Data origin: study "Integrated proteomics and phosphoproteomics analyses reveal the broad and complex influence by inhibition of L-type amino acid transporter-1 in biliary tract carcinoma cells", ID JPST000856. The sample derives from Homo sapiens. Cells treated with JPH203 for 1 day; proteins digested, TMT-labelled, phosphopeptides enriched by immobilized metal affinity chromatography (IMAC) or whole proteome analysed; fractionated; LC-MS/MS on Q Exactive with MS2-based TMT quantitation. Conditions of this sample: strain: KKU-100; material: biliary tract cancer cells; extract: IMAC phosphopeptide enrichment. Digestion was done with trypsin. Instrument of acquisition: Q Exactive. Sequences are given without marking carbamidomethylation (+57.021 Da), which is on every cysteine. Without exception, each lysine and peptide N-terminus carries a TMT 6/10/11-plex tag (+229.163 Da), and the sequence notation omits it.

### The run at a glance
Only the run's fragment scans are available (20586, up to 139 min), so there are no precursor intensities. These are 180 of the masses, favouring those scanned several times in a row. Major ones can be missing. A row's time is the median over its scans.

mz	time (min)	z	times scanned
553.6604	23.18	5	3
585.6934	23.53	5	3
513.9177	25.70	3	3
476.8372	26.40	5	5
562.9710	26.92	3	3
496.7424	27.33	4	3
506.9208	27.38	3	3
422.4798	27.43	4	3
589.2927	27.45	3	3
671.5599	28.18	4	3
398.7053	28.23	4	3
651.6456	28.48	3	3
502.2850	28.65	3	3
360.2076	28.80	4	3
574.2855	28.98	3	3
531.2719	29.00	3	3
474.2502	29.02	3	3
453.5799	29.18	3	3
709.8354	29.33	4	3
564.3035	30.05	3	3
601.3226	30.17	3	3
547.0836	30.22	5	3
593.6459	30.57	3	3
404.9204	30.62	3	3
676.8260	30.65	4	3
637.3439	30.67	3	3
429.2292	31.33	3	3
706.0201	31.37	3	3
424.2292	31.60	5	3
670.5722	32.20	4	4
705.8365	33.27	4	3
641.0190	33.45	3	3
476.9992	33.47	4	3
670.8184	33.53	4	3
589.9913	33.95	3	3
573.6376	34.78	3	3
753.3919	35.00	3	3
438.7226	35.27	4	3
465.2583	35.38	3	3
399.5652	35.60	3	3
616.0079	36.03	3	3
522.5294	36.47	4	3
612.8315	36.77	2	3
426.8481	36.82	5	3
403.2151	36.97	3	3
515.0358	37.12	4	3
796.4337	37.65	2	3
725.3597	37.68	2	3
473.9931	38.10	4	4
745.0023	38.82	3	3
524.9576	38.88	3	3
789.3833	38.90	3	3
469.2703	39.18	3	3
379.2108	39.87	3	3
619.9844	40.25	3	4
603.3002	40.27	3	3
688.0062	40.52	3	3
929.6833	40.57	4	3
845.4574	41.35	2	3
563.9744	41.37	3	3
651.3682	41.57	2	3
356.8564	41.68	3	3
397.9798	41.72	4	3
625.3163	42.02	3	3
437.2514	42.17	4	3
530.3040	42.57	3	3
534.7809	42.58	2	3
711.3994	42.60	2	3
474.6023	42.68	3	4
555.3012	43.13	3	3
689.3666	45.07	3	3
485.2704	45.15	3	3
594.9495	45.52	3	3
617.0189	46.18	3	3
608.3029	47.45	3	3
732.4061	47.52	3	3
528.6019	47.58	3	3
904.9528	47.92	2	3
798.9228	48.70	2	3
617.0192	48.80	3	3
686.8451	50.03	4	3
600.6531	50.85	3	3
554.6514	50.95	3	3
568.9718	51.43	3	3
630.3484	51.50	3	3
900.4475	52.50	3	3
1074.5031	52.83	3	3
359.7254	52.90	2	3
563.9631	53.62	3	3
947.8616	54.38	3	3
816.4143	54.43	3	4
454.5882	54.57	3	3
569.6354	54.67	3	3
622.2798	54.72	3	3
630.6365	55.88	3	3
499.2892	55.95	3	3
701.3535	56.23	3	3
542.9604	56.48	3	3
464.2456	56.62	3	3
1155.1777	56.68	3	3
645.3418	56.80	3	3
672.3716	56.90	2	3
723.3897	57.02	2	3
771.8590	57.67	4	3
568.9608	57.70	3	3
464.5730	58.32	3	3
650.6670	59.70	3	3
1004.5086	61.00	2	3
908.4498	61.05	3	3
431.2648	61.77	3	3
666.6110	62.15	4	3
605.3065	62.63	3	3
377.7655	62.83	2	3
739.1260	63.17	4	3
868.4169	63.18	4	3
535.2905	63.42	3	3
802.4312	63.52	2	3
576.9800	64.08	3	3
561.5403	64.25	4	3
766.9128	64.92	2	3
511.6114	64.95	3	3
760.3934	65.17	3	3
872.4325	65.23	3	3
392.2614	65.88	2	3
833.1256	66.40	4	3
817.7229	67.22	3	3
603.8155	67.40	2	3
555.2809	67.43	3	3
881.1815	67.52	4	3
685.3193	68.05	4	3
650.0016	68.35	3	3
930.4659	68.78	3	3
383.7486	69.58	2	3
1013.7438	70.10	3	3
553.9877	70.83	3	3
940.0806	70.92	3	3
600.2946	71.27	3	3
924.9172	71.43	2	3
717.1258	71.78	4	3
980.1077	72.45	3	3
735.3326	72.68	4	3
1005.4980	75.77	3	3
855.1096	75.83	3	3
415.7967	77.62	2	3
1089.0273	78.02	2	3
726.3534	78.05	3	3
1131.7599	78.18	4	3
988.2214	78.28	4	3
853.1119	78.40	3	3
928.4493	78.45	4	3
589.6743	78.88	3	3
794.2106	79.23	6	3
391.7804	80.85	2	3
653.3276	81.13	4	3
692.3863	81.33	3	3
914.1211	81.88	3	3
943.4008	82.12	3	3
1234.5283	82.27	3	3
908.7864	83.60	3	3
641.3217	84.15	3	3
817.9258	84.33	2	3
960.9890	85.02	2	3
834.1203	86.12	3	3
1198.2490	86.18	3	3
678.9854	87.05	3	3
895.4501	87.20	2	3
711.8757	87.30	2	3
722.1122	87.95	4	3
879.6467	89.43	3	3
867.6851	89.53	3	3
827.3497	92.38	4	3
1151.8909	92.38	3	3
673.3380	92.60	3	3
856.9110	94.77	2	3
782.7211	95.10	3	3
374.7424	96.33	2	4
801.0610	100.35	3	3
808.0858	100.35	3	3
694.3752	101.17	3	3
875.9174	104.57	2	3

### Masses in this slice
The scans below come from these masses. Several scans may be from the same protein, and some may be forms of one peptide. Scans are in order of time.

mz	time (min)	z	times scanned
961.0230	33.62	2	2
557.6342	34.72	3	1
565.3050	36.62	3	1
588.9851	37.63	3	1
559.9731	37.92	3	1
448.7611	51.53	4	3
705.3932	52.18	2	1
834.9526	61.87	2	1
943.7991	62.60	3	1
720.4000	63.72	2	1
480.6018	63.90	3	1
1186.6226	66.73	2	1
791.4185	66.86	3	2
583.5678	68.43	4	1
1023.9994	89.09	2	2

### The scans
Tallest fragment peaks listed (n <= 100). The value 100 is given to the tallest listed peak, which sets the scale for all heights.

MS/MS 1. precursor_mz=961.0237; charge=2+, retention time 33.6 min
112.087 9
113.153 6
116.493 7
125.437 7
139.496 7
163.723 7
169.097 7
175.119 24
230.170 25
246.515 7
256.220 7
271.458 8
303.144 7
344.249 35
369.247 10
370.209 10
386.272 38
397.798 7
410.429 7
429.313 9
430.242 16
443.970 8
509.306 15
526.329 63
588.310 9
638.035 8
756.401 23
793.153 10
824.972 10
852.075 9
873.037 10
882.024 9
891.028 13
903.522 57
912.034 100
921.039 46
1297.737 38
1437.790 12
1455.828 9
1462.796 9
ID: RAS(ph)PSKPASAPASR
Confidence: 0.90
Protein: Microtubule-associated protein 4 (MAP4, P27816)
Ion assignments:
- 175.119: y(1)
- 430.242: y(4)
- 588.310: y(6)
- 756.401: y(8)
- 1297.737: y(11)
- 386.272: b(1)
- 1437.790: y(13)-98
- 526.329: b(3)-98
- 429.313: a(2)
- 912.034: parent-98^2
- 169.097: PA internal
- 112.087: immonium R-17
- 230.170: intact tag

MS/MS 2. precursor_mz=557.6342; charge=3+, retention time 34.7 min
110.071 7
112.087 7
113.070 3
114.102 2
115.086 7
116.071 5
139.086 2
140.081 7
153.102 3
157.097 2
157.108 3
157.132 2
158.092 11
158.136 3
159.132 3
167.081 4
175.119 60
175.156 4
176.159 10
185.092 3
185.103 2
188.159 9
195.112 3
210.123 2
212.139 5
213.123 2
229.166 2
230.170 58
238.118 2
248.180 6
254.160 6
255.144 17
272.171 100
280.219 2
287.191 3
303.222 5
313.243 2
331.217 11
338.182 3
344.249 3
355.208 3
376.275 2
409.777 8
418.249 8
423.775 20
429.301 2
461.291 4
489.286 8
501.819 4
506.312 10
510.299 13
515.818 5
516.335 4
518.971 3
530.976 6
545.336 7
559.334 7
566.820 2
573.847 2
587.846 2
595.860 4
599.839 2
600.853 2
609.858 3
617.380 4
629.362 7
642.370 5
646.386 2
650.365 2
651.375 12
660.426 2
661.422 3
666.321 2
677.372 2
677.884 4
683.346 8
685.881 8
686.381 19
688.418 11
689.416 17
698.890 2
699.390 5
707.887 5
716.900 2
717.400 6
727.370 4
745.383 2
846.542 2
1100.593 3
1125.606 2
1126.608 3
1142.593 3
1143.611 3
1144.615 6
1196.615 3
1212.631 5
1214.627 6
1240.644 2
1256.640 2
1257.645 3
ID: TSAKPSSTT(ph)PR
Confidence: 0.95
Protein: Microtubule-associated protein 4 (MAP4, P27816)
Ion assignments:
- 175.119: y(1)
- 272.171: y(2)
- 331.217: b(1)
- 418.249: b(2)
- 489.286: b(3)
- 846.542: b(4)
- 423.775: b(4)^2
- 515.818: b(6)^2
- 559.334: b(7)^2
- 609.858: b(8)^2
- 157.108: y(1)-18
- 158.092: y(1)-17
- 254.160: y(2)-18
- 255.144: y(2)-17
- 355.208: y(3)-98
- 727.370: y(7)-98
- 600.853: b(8)-18^2
- 651.375: b(9)-98^2
- 303.222: a(1)
- 461.291: a(3)
- 157.097: PS-28 internal
- 167.081: PS-18 internal
- 185.092: PS internal
- 429.301: AK internal
- 516.335: SAK internal
- 112.087: immonium R-17
- 230.170: intact tag

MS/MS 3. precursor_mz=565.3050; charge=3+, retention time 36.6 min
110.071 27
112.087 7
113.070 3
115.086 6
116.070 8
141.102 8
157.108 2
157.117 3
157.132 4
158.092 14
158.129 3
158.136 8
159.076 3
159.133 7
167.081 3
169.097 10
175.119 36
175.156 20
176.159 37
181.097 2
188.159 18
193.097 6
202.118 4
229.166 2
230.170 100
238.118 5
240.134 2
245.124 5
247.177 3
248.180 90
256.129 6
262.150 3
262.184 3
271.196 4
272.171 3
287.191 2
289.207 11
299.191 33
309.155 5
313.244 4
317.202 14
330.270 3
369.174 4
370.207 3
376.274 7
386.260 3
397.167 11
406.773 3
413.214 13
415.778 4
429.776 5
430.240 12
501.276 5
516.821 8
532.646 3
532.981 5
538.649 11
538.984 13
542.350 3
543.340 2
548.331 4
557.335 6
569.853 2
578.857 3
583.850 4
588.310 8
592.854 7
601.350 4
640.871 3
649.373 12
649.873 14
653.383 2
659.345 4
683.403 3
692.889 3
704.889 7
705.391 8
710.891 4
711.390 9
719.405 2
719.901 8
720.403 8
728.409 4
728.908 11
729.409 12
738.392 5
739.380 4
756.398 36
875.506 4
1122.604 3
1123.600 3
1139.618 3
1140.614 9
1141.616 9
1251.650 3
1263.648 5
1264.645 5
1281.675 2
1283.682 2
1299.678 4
Compared with scan 1, the neutral mass is about 227.14 Da lighter. Recurring here: that scan's y(1), y(4), y(6) and y(8).
ID: S(ph)PSKPASAPASR
Confidence: 0.95
Protein: Microtubule-associated protein 4 (MAP4, P27816)
Ion assignments:
- 175.119: y(1)
- 262.150: y(2)
- 430.240: y(4)
- 501.276: y(5)
- 588.310: y(6)
- 659.345: y(7)
- 756.398: y(8)
- 557.335: y(9)^2
- 649.373: y(11)^2
- 397.167: b(1)
- 157.108: y(1)-18
- 158.092: y(1)-17
- 245.124: y(2)-17
- 413.214: y(4)-17
- 738.392: y(8)-18
- 548.331: b(7)-98^2
- 583.850: b(8)-98^2
- 369.174: a(1)
- 532.646: parent-98^3
- 238.118: PAS-18 internal
- 240.134: APA internal
- 256.129: PAS internal
- 542.350: PSK internal
- 112.087: immonium R-17
- 230.170: intact tag
- 532.981: parent-98^3 M+1
- 649.873: y(11)^2 M+1

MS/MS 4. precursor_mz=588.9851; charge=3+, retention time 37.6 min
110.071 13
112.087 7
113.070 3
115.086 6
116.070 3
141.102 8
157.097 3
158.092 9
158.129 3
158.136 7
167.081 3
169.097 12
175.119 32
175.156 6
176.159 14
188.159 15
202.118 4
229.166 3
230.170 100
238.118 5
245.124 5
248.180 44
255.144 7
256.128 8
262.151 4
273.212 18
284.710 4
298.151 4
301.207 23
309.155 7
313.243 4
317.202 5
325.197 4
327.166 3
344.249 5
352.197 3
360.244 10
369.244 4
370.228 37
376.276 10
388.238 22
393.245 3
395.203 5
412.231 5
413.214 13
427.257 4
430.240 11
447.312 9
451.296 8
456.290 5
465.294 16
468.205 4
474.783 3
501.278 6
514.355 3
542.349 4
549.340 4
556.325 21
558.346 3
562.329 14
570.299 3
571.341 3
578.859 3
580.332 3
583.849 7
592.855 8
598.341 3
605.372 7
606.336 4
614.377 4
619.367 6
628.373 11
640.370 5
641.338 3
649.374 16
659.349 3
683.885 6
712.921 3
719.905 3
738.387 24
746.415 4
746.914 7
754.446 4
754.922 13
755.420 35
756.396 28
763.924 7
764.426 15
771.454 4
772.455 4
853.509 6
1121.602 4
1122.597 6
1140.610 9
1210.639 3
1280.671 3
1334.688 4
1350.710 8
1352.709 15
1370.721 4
Relative to scan 3, this peptide measures about 71.04 Da heavier. The peaks in common include scan 3's y(1), y(2), y(4), y(5), y(7), y(8) and y(11)^2. Moved by the same mass: scan 3's b(1) to 468.205 (b(2) here).
ID: AS(ph)PSKPASAPASR
Confidence: 0.75
Alternatives: ASPS(ph)KPASAPASR, probability 0.10; ASPSKPAS(ph)APASR, probability 0.10
Positional isomers that this scan does not fully resolve.
Protein: Microtubule-associated protein 4 (MAP4, P27816)
Ion assignments under the best match:
- 175.119: y(1)
- 262.151: y(2)
- 430.240: y(4)
- 501.278: y(5)
- 659.349: y(7)
- 756.396: y(8)
- 649.374: y(11)^2
- 301.207: b(1)
- 468.205: b(2)
- 158.092: y(1)-17
- 245.124: y(2)-17
- 412.231: y(4)-18
- 413.214: y(4)-17
- 570.299: y(6)-18
- 641.338: y(7)-18
- 738.387: y(8)-18
- 640.370: y(11)-18^2
- 683.885: y(12)-98^2
- 370.228: b(2)-98
- 456.290: b(5)-98^2
- 583.849: b(8)-98^2
- 619.367: b(9)-98^2
- 273.212: a(1)
- 556.325: parent-98^3
- 238.118: PAS-18 internal
- 256.128: PAS internal
- 327.166: PASA internal
- 542.349: PSK internal
- 112.087: immonium R-17
- 230.170: intact tag

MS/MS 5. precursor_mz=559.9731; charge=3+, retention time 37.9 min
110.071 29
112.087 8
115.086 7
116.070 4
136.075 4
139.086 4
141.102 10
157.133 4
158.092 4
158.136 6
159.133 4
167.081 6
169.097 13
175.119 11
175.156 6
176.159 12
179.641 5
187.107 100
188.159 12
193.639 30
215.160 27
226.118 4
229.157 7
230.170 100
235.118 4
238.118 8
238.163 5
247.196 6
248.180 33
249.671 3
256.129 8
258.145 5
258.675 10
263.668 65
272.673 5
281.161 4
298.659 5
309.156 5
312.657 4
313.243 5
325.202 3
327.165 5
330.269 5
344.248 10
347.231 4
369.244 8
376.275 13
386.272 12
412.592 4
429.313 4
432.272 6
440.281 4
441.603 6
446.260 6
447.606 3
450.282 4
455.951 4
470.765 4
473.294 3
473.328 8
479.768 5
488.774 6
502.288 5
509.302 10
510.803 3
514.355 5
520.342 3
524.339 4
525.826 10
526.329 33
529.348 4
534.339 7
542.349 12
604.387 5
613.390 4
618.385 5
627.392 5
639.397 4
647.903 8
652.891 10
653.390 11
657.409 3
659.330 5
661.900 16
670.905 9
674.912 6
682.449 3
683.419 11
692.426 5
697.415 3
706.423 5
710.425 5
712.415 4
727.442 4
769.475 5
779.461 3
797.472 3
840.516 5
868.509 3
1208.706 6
ID: RAS(ph)PSKPASAPA
Confidence: 0.99
Protein: Microtubule-associated protein 4 (MAP4, P27816)
Ion assignments:
- 187.107: y(2)
- 258.145: y(3)
- 386.272: b(1)
- 193.639: b(1)^2
- 229.157: b(2)^2
- 312.657: b(3)^2
- 169.097: y(2)-18
- 327.165: y(4)-18
- 470.765: y(8)-17^2
- 440.281: b(2)-17
- 526.329: b(3)-98
- 263.668: b(3)-98^2
- 534.339: b(6)-98^2
- 618.385: b(8)-98^2
- 661.900: b(9)-98^2
- 697.415: b(10)-98^2
- 429.313: a(2)
- 238.118: PAS-18 internal
- 256.129: PAS internal
- 524.339: PSK-18 internal
- 542.349: PSK internal
- 613.390: SKPA internal
- 797.472: PSKPAS internal
- 112.087: immonium R-17
- 230.170: intact tag

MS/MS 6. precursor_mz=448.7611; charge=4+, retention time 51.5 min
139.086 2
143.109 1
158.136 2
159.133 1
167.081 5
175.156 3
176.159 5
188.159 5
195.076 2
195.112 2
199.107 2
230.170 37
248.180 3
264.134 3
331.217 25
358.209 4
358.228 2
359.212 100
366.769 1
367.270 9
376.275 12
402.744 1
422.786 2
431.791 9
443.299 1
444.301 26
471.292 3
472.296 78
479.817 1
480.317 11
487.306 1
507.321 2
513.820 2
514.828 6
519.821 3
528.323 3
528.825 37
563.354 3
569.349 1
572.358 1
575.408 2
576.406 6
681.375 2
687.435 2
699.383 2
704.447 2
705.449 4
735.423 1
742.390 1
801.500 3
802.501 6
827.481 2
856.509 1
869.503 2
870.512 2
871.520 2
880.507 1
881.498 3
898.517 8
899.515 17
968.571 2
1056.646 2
ID: ELPPS(ph)PEKK
Confidence: 0.99
Protein: Microtubule-associated protein 4 (MAP4, P27816)
Ion assignments:
- 376.275: y(1)
- 367.270: y(2)^2
- 431.791: y(3)^2
- 480.317: y(4)^2
- 359.212: b(1)
- 472.296: b(2)
- 569.349: b(3)
- 422.786: y(3)-18^2
- 514.828: y(5)-98^2
- 563.354: y(6)-98^2
- 735.423: b(5)-98
- 331.217: a(1)
- 444.301: a(2)
- 195.112: PP internal
- 487.306: EK internal
- 230.170: intact tag

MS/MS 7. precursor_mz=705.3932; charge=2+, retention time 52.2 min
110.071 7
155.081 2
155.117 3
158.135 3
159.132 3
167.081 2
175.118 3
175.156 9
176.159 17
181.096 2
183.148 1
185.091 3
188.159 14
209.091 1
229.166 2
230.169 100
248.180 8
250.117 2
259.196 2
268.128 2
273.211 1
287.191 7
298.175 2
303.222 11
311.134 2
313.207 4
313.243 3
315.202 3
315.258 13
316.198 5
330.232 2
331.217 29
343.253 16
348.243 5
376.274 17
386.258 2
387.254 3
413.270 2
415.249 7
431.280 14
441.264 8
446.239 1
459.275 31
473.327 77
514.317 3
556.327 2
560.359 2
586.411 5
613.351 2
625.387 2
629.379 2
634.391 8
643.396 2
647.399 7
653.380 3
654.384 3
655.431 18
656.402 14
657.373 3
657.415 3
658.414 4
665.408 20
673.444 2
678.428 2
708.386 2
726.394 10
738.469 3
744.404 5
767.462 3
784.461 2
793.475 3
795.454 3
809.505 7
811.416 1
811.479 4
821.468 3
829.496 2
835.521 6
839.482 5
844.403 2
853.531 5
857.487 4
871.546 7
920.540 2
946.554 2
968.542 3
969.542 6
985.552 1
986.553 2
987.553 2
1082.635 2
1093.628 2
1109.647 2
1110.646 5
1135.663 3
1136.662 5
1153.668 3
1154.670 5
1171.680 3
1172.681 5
ID: TQPTS(ph)LPK
Confidence: 0.95
Protein: Microtubule-associated protein 4 (MAP4, P27816)
Ion assignments:
- 376.274: y(1)
- 473.327: y(2)
- 586.411: y(3)
- 331.217: b(1)
- 459.275: b(2)
- 556.327: b(3)
- 657.373: b(4)
- 655.431: y(4)-98
- 853.531: y(6)-98
- 441.264: b(2)-18
- 726.394: b(5)-98
- 839.482: b(6)-98
- 303.222: a(1)
- 431.280: a(2)
- 629.379: a(4)
- 656.402: parent-98^2
- 230.169: intact tag

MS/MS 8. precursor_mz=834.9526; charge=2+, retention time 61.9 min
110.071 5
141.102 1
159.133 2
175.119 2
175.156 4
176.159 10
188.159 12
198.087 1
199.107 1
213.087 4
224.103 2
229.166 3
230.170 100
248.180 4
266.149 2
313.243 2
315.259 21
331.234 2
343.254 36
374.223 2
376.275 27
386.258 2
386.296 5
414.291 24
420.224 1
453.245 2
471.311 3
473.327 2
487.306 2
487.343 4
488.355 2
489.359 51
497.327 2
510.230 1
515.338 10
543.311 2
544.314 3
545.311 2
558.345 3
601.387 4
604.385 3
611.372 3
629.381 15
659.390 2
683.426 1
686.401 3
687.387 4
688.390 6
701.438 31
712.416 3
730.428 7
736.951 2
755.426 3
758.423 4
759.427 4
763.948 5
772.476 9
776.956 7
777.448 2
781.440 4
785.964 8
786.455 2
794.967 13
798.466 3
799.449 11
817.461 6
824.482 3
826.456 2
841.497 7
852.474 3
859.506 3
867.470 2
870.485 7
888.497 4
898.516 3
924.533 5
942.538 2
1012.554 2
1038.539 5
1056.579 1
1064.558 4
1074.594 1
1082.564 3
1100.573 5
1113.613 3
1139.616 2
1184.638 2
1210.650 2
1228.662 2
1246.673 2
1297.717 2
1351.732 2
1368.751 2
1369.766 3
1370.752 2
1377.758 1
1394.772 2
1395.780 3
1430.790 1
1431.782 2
ID: LATNTS(ph)APDLK
Confidence: 0.95
Protein: Microtubule-associated protein 4 (MAP4, P27816)
Ion assignments:
- 376.275: y(1)
- 489.359: y(2)
- 604.385: y(3)
- 701.438: y(4)
- 772.476: y(5)
- 343.254: b(1)
- 414.291: b(2)
- 515.338: b(3)
- 629.381: b(4)
- 730.428: b(5)
- 683.426: y(4)-18
- 841.497: y(6)-98
- 942.538: y(7)-98
- 1056.579: y(8)-98
- 1228.662: y(10)-98
- 497.327: b(3)-18
- 611.372: b(4)-18
- 712.416: b(5)-18
- 799.449: b(6)-98
- 870.485: b(7)-98
- 1082.564: b(9)-98
- 315.259: a(1)
- 386.296: a(2)
- 487.343: a(3)
- 601.387: a(4)
- 785.964: parent-98^2
- 213.087: PD internal
- 230.170: intact tag

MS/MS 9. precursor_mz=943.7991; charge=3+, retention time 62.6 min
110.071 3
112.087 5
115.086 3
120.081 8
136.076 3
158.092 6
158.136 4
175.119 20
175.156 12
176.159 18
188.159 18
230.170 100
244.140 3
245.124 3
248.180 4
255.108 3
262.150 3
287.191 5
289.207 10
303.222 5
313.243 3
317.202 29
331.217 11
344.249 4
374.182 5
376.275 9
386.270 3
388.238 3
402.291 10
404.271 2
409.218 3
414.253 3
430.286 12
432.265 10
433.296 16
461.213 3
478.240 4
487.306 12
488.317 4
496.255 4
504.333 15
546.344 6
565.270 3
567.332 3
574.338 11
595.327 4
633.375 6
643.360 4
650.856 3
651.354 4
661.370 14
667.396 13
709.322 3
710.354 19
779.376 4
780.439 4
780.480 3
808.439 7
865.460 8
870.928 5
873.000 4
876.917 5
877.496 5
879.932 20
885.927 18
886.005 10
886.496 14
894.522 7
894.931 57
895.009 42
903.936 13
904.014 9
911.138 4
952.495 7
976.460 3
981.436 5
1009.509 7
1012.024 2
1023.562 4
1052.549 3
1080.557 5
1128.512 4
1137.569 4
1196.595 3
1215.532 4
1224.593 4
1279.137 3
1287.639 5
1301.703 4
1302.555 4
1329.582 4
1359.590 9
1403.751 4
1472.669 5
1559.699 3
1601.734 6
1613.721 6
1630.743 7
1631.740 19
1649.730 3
ID: TTYDS(ph)AEEENKENLYAGK
Confidence: 0.99
Protein: Claspin (CLSPN, Q9HAW4)
Ion assignments:
- 376.275: y(1)
- 433.296: y(2)
- 504.333: y(3)
- 667.396: y(4)
- 780.480: y(5)
- 894.522: y(6)
- 1023.562: y(7)
- 331.217: b(1)
- 432.265: b(2)
- 595.327: b(3)
- 710.354: b(4)
- 487.306: y(3)-17
- 877.496: y(6)-17
- 414.253: b(2)-18
- 779.376: b(5)-98
- 976.460: b(13)-98^2
- 303.222: a(1)
- 404.271: a(2)
- 567.332: a(3)
- 911.138: parent-98^3
- 136.076: immonium Y
- 230.170: intact tag

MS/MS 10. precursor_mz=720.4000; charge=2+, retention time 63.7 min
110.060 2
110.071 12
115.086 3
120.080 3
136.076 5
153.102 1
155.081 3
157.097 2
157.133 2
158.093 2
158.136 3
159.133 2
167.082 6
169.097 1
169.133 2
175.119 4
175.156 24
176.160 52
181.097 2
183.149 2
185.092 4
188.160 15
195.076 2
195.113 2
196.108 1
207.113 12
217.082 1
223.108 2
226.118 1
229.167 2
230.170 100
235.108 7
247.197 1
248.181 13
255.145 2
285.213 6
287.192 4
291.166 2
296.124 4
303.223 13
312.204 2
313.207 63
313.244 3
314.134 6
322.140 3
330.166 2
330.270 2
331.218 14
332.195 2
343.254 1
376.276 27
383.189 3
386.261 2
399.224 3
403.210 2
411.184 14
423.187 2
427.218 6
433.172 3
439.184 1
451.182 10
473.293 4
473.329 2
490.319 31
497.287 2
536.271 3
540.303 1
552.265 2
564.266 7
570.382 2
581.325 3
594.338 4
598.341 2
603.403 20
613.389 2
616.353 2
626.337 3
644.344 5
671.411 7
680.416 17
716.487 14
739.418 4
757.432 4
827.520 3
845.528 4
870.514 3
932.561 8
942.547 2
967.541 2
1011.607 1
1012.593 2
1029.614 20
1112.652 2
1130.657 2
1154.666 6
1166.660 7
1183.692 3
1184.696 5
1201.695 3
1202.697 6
ID: T(ph)PSELINK
Confidence: 0.99
Protein: a variant or close relative of Microtubule-associated protein 4 (MAP4, P27816)
Ion assignments:
- 376.276: y(1)
- 490.319: y(2)
- 603.403: y(3)
- 716.487: y(4)
- 845.528: y(5)
- 932.561: y(6)
- 1029.614: y(7)
- 411.184: b(1)
- 473.293: y(2)-17
- 827.520: y(5)-18
- 1011.607: y(7)-18
- 1012.593: y(7)-17
- 497.287: b(3)-98
- 626.337: b(4)-98
- 739.418: b(5)-98
- 383.189: a(1)
- 671.411: parent-98^2
- 296.124: PSE-18 internal
- 314.134: PSE internal
- 330.166: SEL internal
- 427.218: PSEL internal
- 540.303: PSELI internal
- 230.170: intact tag

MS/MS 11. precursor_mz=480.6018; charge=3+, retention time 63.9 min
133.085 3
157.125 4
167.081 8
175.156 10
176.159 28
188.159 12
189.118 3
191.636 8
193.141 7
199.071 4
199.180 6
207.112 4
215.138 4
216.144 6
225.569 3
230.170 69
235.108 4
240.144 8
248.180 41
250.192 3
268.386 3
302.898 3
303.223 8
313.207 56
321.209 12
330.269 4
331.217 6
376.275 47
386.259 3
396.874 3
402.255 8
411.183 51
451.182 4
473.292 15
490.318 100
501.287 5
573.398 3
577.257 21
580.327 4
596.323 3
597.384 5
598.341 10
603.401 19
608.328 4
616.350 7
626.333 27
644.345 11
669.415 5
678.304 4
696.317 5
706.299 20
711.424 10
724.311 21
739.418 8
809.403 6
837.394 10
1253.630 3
Same neutral mass as scan 10, in a different charge state and at about the same time. Recurring here: scan 10's b(1), y(1), y(2) and y(3).
ID: T(ph)PSELINK
Confidence: 0.99
Protein: a variant or close relative of Microtubule-associated protein 4 (MAP4, P27816)
Ion assignments:
- 376.275: y(1)
- 490.318: y(2)
- 603.401: y(3)
- 411.183: b(1)
- 724.311: b(4)
- 837.394: b(5)
- 473.292: y(2)-17
- 577.257: b(3)-18
- 626.333: b(4)-98
- 706.299: b(4)-18
- 739.418: b(5)-98
- 696.317: a(4)
- 809.403: a(5)
- 230.170: intact tag

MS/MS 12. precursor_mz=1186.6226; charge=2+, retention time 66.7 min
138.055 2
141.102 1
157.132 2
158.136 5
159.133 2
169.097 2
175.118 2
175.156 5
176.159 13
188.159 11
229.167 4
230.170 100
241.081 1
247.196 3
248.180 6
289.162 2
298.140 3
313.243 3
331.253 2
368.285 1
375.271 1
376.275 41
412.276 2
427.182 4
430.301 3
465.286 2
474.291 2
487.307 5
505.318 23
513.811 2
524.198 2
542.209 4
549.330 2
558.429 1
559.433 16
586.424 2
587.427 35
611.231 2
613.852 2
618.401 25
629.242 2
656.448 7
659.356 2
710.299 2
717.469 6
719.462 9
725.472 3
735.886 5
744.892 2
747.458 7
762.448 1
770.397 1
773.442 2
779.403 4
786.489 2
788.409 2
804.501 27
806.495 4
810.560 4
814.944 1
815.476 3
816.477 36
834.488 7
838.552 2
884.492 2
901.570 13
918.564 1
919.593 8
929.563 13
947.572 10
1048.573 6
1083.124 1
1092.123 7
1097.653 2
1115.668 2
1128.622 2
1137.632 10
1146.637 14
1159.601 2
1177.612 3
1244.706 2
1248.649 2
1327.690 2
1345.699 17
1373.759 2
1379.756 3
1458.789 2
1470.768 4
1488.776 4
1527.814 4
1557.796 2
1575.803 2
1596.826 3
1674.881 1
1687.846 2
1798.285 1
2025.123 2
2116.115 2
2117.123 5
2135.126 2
ID: KCS(ph)LPAEEDSVLEK
Confidence: 0.99
Protein: Microtubule-associated protein 4 (MAP4, P27816)
Ion assignments:
- 376.275: y(1)
- 505.318: y(2)
- 618.401: y(3)
- 717.469: y(4)
- 804.501: y(5)
- 1048.573: y(7)
- 1177.612: y(8)
- 1248.649: y(9)
- 1345.699: y(10)
- 1458.789: y(11)
- 587.427: b(1)
- 747.458: b(2)
- 487.307: y(2)-18
- 786.489: y(5)-18
- 1159.601: y(8)-18
- 1327.690: y(10)-18
- 1527.814: y(12)-98
- 1687.846: y(13)-98
- 816.477: b(3)-98
- 929.563: b(4)-98
- 1097.653: b(6)-98
- 613.852: b(7)-98^2
- 1470.768: b(9)-98
- 735.886: b(9)-98^2
- 1557.796: b(10)-98
- 779.403: b(10)-98^2
- 559.433: a(1)
- 719.462: a(2)
- 1137.632: parent-98^2
- 141.102: PA-28 internal
- 169.097: PA internal
- 298.140: PAE internal
- 427.182: PAEE internal
- 542.209: PAEED internal
- 629.242: PAEEDS internal
- 230.170: intact tag

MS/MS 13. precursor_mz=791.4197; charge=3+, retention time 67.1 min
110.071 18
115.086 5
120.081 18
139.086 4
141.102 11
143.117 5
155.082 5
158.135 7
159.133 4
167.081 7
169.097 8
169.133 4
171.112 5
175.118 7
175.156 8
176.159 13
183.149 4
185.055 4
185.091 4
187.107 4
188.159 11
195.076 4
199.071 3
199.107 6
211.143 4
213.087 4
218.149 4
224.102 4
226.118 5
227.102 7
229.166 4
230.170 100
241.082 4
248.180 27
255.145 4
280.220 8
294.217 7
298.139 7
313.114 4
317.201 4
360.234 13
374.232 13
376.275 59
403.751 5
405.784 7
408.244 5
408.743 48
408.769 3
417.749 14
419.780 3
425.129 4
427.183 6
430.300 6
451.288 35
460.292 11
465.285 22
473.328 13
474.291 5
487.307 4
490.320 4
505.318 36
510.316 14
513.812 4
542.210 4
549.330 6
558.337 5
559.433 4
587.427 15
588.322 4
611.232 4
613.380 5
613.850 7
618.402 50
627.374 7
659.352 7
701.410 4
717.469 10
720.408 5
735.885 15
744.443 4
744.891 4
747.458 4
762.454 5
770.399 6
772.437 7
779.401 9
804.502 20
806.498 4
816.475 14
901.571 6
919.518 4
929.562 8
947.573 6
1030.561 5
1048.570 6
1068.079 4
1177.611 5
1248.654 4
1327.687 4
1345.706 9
Same neutral mass as scan 12, at another charge and at about the same time. Recurring here: that scan's y(2), y(3), y(4), y(5), y(7), y(8), y(9) and y(10).
ID: KCS(ph)LPAEEDSVLEK
Confidence: 0.99
Protein: Microtubule-associated protein 4 (MAP4, P27816)
Ion assignments:
- 376.275: y(1)
- 505.318: y(2)
- 618.402: y(3)
- 717.469: y(4)
- 804.502: y(5)
- 1048.570: y(7)
- 1177.611: y(8)
- 1248.654: y(9)
- 1345.706: y(10)
- 587.427: b(1)
- 294.217: b(1)^2
- 747.458: b(2)
- 374.232: b(2)^2
- 487.307: y(2)-18
- 1030.561: y(7)-18
- 1327.687: y(10)-18
- 816.475: b(3)-98
- 408.743: b(3)-98^2
- 929.562: b(4)-98
- 465.285: b(4)-98^2
- 513.812: b(5)-98^2
- 549.330: b(6)-98^2
- 613.850: b(7)-98^2
- 735.885: b(9)-98^2
- 779.401: b(10)-98^2
- 559.433: a(1)
- 298.139: PAE internal
- 427.183: PAEE internal
- 542.210: PAEED internal
- 230.170: intact tag

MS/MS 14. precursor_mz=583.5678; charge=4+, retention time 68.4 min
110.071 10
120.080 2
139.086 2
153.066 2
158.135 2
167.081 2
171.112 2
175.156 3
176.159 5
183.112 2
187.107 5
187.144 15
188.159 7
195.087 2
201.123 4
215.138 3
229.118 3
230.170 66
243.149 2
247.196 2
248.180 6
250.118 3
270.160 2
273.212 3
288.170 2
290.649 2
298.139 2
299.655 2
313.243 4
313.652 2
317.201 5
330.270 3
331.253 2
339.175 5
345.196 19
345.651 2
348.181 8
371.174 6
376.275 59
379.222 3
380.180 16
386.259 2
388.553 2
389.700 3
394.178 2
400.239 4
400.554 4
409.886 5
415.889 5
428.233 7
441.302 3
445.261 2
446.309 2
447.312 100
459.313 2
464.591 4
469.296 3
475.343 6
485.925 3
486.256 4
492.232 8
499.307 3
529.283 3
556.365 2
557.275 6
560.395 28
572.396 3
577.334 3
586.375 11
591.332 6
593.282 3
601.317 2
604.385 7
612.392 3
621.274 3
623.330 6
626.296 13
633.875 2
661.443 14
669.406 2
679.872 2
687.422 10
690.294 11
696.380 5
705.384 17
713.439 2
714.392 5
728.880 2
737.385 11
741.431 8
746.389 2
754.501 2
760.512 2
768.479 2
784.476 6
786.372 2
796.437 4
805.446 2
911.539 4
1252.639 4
ID: DM(ox)ES(ph)PTKLDVTLAK
Confidence: 0.99
Protein: Microtubule-associated protein 4 (MAP4, P27816)
Ion assignments:
- 376.275: y(1)
- 447.312: y(2)
- 560.395: y(3)
- 661.443: y(4)
- 760.512: y(5)
- 345.196: b(1)
- 492.232: b(2)
- 621.274: b(3)
- 786.372: b(9)^2
- 428.233: b(2)-64
- 557.275: b(3)-64
- 690.294: b(4)-98
- 623.330: b(7)-98^2
- 679.872: b(8)-98^2
- 737.385: b(9)-98^2
- 317.201: a(1)
- 593.282: a(3)
- 556.365: PTK internal
- 572.396: TKL internal
- 586.375: KLD internal
- 687.422: TKLD internal
- 784.476: PTKLD internal
- 230.170: intact tag

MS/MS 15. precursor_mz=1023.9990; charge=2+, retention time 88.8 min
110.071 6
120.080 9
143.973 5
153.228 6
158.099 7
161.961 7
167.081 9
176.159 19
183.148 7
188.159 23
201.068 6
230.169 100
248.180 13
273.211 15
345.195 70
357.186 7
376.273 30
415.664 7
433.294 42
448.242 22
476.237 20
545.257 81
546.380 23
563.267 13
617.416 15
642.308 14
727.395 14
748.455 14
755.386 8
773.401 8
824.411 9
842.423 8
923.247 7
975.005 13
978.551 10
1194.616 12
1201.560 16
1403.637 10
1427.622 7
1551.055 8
ID: DMS(ph)PLSETEMALGK
Confidence: 0.85
Alternatives: DMSPLS(ph)ETEMALGK, probability 0.15
Positional isomers that this scan does not fully resolve.
Protein: Microtubule-associated protein 4 (MAP4, P27816)
Ion assignments under the best match:
- 376.273: y(1)
- 433.294: y(2)
- 546.380: y(3)
- 617.416: y(4)
- 748.455: y(5)
- 978.551: y(7)
- 1194.616: y(9)
- 345.195: b(1)
- 476.237: b(2)
- 545.257: b(3)-98
- 642.308: b(4)-98
- 755.386: b(5)-98
- 842.423: b(6)-98
- 1201.560: b(9)-98
- 1403.637: b(11)-98
- 448.242: a(2)
- 975.005: parent-98^2
- 230.169: intact tag

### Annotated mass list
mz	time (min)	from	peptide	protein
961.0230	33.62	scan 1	RAS(ph)PSKPASAPASR	MAP4
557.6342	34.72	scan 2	TSAKPSSTT(ph)PR	MAP4
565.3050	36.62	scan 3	S(ph)PSKPASAPASR	MAP4
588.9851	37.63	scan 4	AS(ph)PSKPASAPASR (site uncertain)	MAP4
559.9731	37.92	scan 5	RAS(ph)PSKPASAPA	MAP4
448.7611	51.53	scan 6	ELPPS(ph)PEKK	MAP4
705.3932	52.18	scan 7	TQPTS(ph)LPK	MAP4
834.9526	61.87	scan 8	LATNTS(ph)APDLK	MAP4
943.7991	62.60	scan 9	TTYDS(ph)AEEENKENLYAGK	CLSPN
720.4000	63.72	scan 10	T(ph)PSELINK	a variant or close relative of MAP4
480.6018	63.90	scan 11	T(ph)PSELINK	a variant or close relative of MAP4
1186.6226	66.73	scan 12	KCS(ph)LPAEEDSVLEK	MAP4
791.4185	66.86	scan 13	KCS(ph)LPAEEDSVLEK	MAP4
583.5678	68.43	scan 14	DM(ox)ES(ph)PTKLDVTLAK	MAP4
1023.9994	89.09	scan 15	DMS(ph)PLSETEMALGK (site uncertain)	MAP4

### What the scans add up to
- Scans 1, 2, 3, 4, 5, 6, 7, 8, 10, 11, 12, 13, 14 and 15: 12 peptides of Microtubule-associated protein 4 (MAP4, P27816) or of its close relatives.